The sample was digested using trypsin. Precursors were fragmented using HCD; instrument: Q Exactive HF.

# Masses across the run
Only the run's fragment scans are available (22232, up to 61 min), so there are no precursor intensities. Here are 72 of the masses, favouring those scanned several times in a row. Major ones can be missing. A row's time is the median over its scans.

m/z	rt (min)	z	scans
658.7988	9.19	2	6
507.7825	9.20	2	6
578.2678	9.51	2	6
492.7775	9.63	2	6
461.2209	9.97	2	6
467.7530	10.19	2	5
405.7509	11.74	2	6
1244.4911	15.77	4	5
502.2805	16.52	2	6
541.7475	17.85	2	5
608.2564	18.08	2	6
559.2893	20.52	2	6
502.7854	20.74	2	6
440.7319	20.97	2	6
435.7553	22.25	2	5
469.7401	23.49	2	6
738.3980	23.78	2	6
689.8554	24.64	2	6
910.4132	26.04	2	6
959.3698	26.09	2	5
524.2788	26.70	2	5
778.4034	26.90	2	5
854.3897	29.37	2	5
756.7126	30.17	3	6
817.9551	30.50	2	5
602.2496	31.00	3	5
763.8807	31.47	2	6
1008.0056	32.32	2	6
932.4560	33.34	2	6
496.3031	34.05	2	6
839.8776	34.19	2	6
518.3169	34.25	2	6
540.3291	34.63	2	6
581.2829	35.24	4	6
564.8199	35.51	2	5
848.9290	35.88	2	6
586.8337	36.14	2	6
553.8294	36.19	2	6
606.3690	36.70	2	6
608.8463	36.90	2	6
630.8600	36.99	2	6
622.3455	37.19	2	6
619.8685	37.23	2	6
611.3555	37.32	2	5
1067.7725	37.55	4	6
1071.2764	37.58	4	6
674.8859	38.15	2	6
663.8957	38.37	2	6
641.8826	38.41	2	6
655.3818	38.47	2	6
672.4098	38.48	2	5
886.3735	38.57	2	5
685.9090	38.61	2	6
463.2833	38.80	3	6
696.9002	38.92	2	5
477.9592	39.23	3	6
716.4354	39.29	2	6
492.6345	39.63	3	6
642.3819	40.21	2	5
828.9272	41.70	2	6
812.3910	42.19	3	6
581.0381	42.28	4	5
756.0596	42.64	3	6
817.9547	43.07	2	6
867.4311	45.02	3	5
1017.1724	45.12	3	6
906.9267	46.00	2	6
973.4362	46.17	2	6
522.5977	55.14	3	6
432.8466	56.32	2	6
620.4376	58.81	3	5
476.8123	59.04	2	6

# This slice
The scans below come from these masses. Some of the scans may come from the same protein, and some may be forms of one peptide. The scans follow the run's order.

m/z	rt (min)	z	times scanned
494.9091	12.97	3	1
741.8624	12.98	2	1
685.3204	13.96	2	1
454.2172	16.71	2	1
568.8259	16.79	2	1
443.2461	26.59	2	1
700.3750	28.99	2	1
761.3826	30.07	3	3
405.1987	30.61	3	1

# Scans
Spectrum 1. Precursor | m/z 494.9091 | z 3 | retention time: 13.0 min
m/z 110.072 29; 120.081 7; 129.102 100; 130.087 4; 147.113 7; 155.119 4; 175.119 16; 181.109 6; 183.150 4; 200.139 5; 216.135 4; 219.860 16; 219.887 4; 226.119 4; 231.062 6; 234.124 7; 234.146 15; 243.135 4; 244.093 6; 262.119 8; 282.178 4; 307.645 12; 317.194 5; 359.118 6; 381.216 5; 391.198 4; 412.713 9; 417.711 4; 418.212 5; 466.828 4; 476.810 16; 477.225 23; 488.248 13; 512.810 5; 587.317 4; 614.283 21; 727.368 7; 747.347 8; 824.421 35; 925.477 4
Candidates: {"AKDDQTPLHC[Carbamidomethyl]AAR": 0.99}
What each peak is:
110.072,immonium H
175.119,y1
200.139,b2
307.645,y5++
317.194,y3
359.118,internal DDQ
412.713,y7++
477.225,y4
614.283,y5
727.368,y6
824.421,y7
925.477,y8

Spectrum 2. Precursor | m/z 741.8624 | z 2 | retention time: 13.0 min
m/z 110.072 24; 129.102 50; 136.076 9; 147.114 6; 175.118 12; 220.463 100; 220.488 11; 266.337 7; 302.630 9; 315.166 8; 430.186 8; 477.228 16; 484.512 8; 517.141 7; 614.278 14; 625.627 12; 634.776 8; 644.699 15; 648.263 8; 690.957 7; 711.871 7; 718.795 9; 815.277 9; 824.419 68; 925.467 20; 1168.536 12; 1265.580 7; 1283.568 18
Same neutral mass as scan 1, in a different charge state and at about the same time. The peaks in common include that scan's y1, y4, y5, y7 and y8.
Candidates: {"AKDDQTPLHC[Carbamidomethyl]AAR": 0.99}
What each peak is:
110.072,immonium H
175.118,y1
315.166,b3
430.186,b4
477.228,y4
614.278,y5
824.419,y7
925.467,y8
1168.536,y10
1265.580,y11-H2O
1283.568,y11

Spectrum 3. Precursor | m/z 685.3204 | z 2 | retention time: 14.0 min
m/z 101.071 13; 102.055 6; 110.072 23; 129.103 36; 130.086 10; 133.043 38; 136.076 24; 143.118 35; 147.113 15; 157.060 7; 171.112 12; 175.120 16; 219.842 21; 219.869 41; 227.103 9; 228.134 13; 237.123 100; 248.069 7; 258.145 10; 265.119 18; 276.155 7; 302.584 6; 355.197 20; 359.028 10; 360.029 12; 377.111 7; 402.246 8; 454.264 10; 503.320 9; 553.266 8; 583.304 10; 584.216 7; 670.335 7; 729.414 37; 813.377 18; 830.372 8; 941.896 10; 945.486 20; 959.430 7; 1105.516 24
Candidates: not identified

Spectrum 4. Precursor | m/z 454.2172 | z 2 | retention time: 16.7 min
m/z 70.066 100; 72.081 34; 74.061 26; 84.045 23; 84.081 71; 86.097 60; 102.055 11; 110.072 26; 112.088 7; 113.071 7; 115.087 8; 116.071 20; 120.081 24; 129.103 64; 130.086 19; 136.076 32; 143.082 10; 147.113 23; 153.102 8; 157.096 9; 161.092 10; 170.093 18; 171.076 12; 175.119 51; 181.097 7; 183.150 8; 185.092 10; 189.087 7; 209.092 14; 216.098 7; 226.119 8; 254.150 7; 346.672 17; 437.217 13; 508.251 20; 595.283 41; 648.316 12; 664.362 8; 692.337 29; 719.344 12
Candidates: {"GGTPSAFDR": 0.85}
What each peak is:
70.066,immonium P
74.061,immonium T
112.088,immonium R-NH3
120.081,immonium F
175.119,y1
216.098,b3
346.672,y6++
437.217,y3
508.251,y4
595.283,y5
692.337,y6

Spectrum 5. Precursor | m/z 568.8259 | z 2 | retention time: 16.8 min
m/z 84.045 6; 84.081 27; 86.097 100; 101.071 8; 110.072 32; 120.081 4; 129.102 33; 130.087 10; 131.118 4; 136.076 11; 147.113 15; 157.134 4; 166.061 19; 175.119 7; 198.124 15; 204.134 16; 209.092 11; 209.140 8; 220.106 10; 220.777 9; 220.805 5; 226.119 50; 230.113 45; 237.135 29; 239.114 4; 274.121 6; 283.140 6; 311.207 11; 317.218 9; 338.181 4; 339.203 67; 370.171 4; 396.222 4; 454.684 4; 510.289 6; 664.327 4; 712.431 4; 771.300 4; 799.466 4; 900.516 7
Candidates: {"VHTSPNAIIGK": 0.99}
What each peak is:
84.081,immonium K-NH3
86.097,immonium L/I
110.072,immonium H
129.102,y1-H2O
130.087,y1-NH3
147.113,y1
204.134,y2
209.140,a2
237.135,b2
283.140,internal PNA
317.218,y3
338.181,b3
370.171,internal SPNA
396.222,internal PNAI
510.289,y10-H2O++
712.431,y7
799.466,y8
900.516,y9

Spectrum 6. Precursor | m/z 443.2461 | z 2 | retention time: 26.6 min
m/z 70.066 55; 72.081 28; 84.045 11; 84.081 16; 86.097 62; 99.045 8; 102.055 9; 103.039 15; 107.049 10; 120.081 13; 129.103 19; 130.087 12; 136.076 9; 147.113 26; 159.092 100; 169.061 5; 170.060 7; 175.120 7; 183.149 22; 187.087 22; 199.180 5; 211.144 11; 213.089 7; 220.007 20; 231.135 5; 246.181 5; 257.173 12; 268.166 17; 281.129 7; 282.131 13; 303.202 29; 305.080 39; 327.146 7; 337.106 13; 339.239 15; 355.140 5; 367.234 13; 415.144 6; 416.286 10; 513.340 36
Candidates: {"EGWPIGVK": 0.95}
What each peak is:
70.066,immonium P
72.081,immonium V
84.045,immonium E-H2O
84.081,immonium K-NH3
86.097,immonium L/I
102.055,a1
129.103,y1-H2O
130.087,y1-NH3
147.113,y1
159.092,immonium W
169.061,b2-H2O
183.149,internal PI-CO
211.144,internal PI
246.181,y2
257.173,y5++
268.166,internal PIG
303.202,y3
355.140,b3-H2O
367.234,internal PIGV
416.286,y4
513.340,y5

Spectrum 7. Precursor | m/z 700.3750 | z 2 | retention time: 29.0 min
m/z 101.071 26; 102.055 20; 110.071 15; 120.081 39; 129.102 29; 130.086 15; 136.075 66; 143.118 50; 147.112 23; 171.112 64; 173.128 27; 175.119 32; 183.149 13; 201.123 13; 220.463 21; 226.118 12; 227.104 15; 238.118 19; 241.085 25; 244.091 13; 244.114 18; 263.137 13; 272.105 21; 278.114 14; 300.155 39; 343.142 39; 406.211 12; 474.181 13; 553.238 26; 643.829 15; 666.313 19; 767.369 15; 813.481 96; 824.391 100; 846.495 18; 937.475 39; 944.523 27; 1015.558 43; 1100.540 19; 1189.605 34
Candidates: {"IPC[Propionamide]AMPETVVIR": 0.90}
What each peak is:
102.055,immonium E
175.119,y1
183.149,a2
343.142,internal PC[Propionamide]A
474.181,internal PC[Propionamide]AM
643.829,y11++
666.313,b6-H2O
813.481,y7
944.523,y8
1015.558,y9
1189.605,y10

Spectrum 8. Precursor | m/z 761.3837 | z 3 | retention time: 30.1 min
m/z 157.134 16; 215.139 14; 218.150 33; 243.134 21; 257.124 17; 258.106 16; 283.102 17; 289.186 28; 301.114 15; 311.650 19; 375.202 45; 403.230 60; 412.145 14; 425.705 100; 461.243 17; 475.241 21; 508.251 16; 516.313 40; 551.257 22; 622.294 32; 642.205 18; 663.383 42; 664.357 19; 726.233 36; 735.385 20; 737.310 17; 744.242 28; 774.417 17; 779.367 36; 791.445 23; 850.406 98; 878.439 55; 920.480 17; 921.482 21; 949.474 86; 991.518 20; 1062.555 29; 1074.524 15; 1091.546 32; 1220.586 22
Candidates: {"LGEHNIE[Carbamidomethyl]VLEGNEQFINAAK": 0.70}
What each peak is:
215.139,internal LE-CO
218.150,y2
243.134,internal LE
257.124,internal NAA
258.106,internal EQ
283.102,internal EGN-H2O
289.186,y3
301.114,internal EGN
375.202,internal FIN
403.230,y4
425.705,b7++
475.241,b8++
516.313,y5
551.257,b5
663.383,y6
774.417,y7-NH3
791.445,y7
850.406,b7
920.480,y8
921.482,a8
949.474,b8
1062.555,b9
1074.524,y10-NH3
1091.546,y10
1220.586,y11

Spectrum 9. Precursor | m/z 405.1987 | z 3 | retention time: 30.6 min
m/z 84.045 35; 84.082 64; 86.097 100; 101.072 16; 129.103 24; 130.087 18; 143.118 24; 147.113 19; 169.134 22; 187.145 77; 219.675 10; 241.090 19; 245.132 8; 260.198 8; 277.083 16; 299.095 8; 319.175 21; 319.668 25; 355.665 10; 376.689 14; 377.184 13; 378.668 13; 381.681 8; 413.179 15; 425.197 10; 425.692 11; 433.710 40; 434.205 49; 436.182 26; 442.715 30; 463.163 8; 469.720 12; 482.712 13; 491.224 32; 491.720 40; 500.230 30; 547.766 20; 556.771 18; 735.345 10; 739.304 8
Candidates: {"E[Carbamidomethyl]MYKTDLEK": 0.25, "VDFYNADELK": 0.05}
What each peak is under the best match:
84.045,immonium E-H2O
84.082,immonium K-NH3
86.097,immonium L/I
129.103,y1-H2O
130.087,y1-NH3
147.113,y1
355.665,b5++
413.179,b6++
463.163,b3-H2O
469.720,b7++

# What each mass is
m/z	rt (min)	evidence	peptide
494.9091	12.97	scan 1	AKDDQTPLHC[Carbamidomethyl]AAR
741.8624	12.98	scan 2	AKDDQTPLHC[Carbamidomethyl]AAR
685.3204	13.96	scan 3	unassigned
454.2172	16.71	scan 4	GGTPSAFDR
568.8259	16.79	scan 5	VHTSPNAIIGK
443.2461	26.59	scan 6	EGWPIGVK
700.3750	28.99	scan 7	IPC[Propionamide]AMPETVVIR
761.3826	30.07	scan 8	LGEHNIE[Carbamidomethyl]VLEGNEQFINAAK (uncertain)
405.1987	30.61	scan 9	E[Carbamidomethyl]MYKTDLEK (only a guess)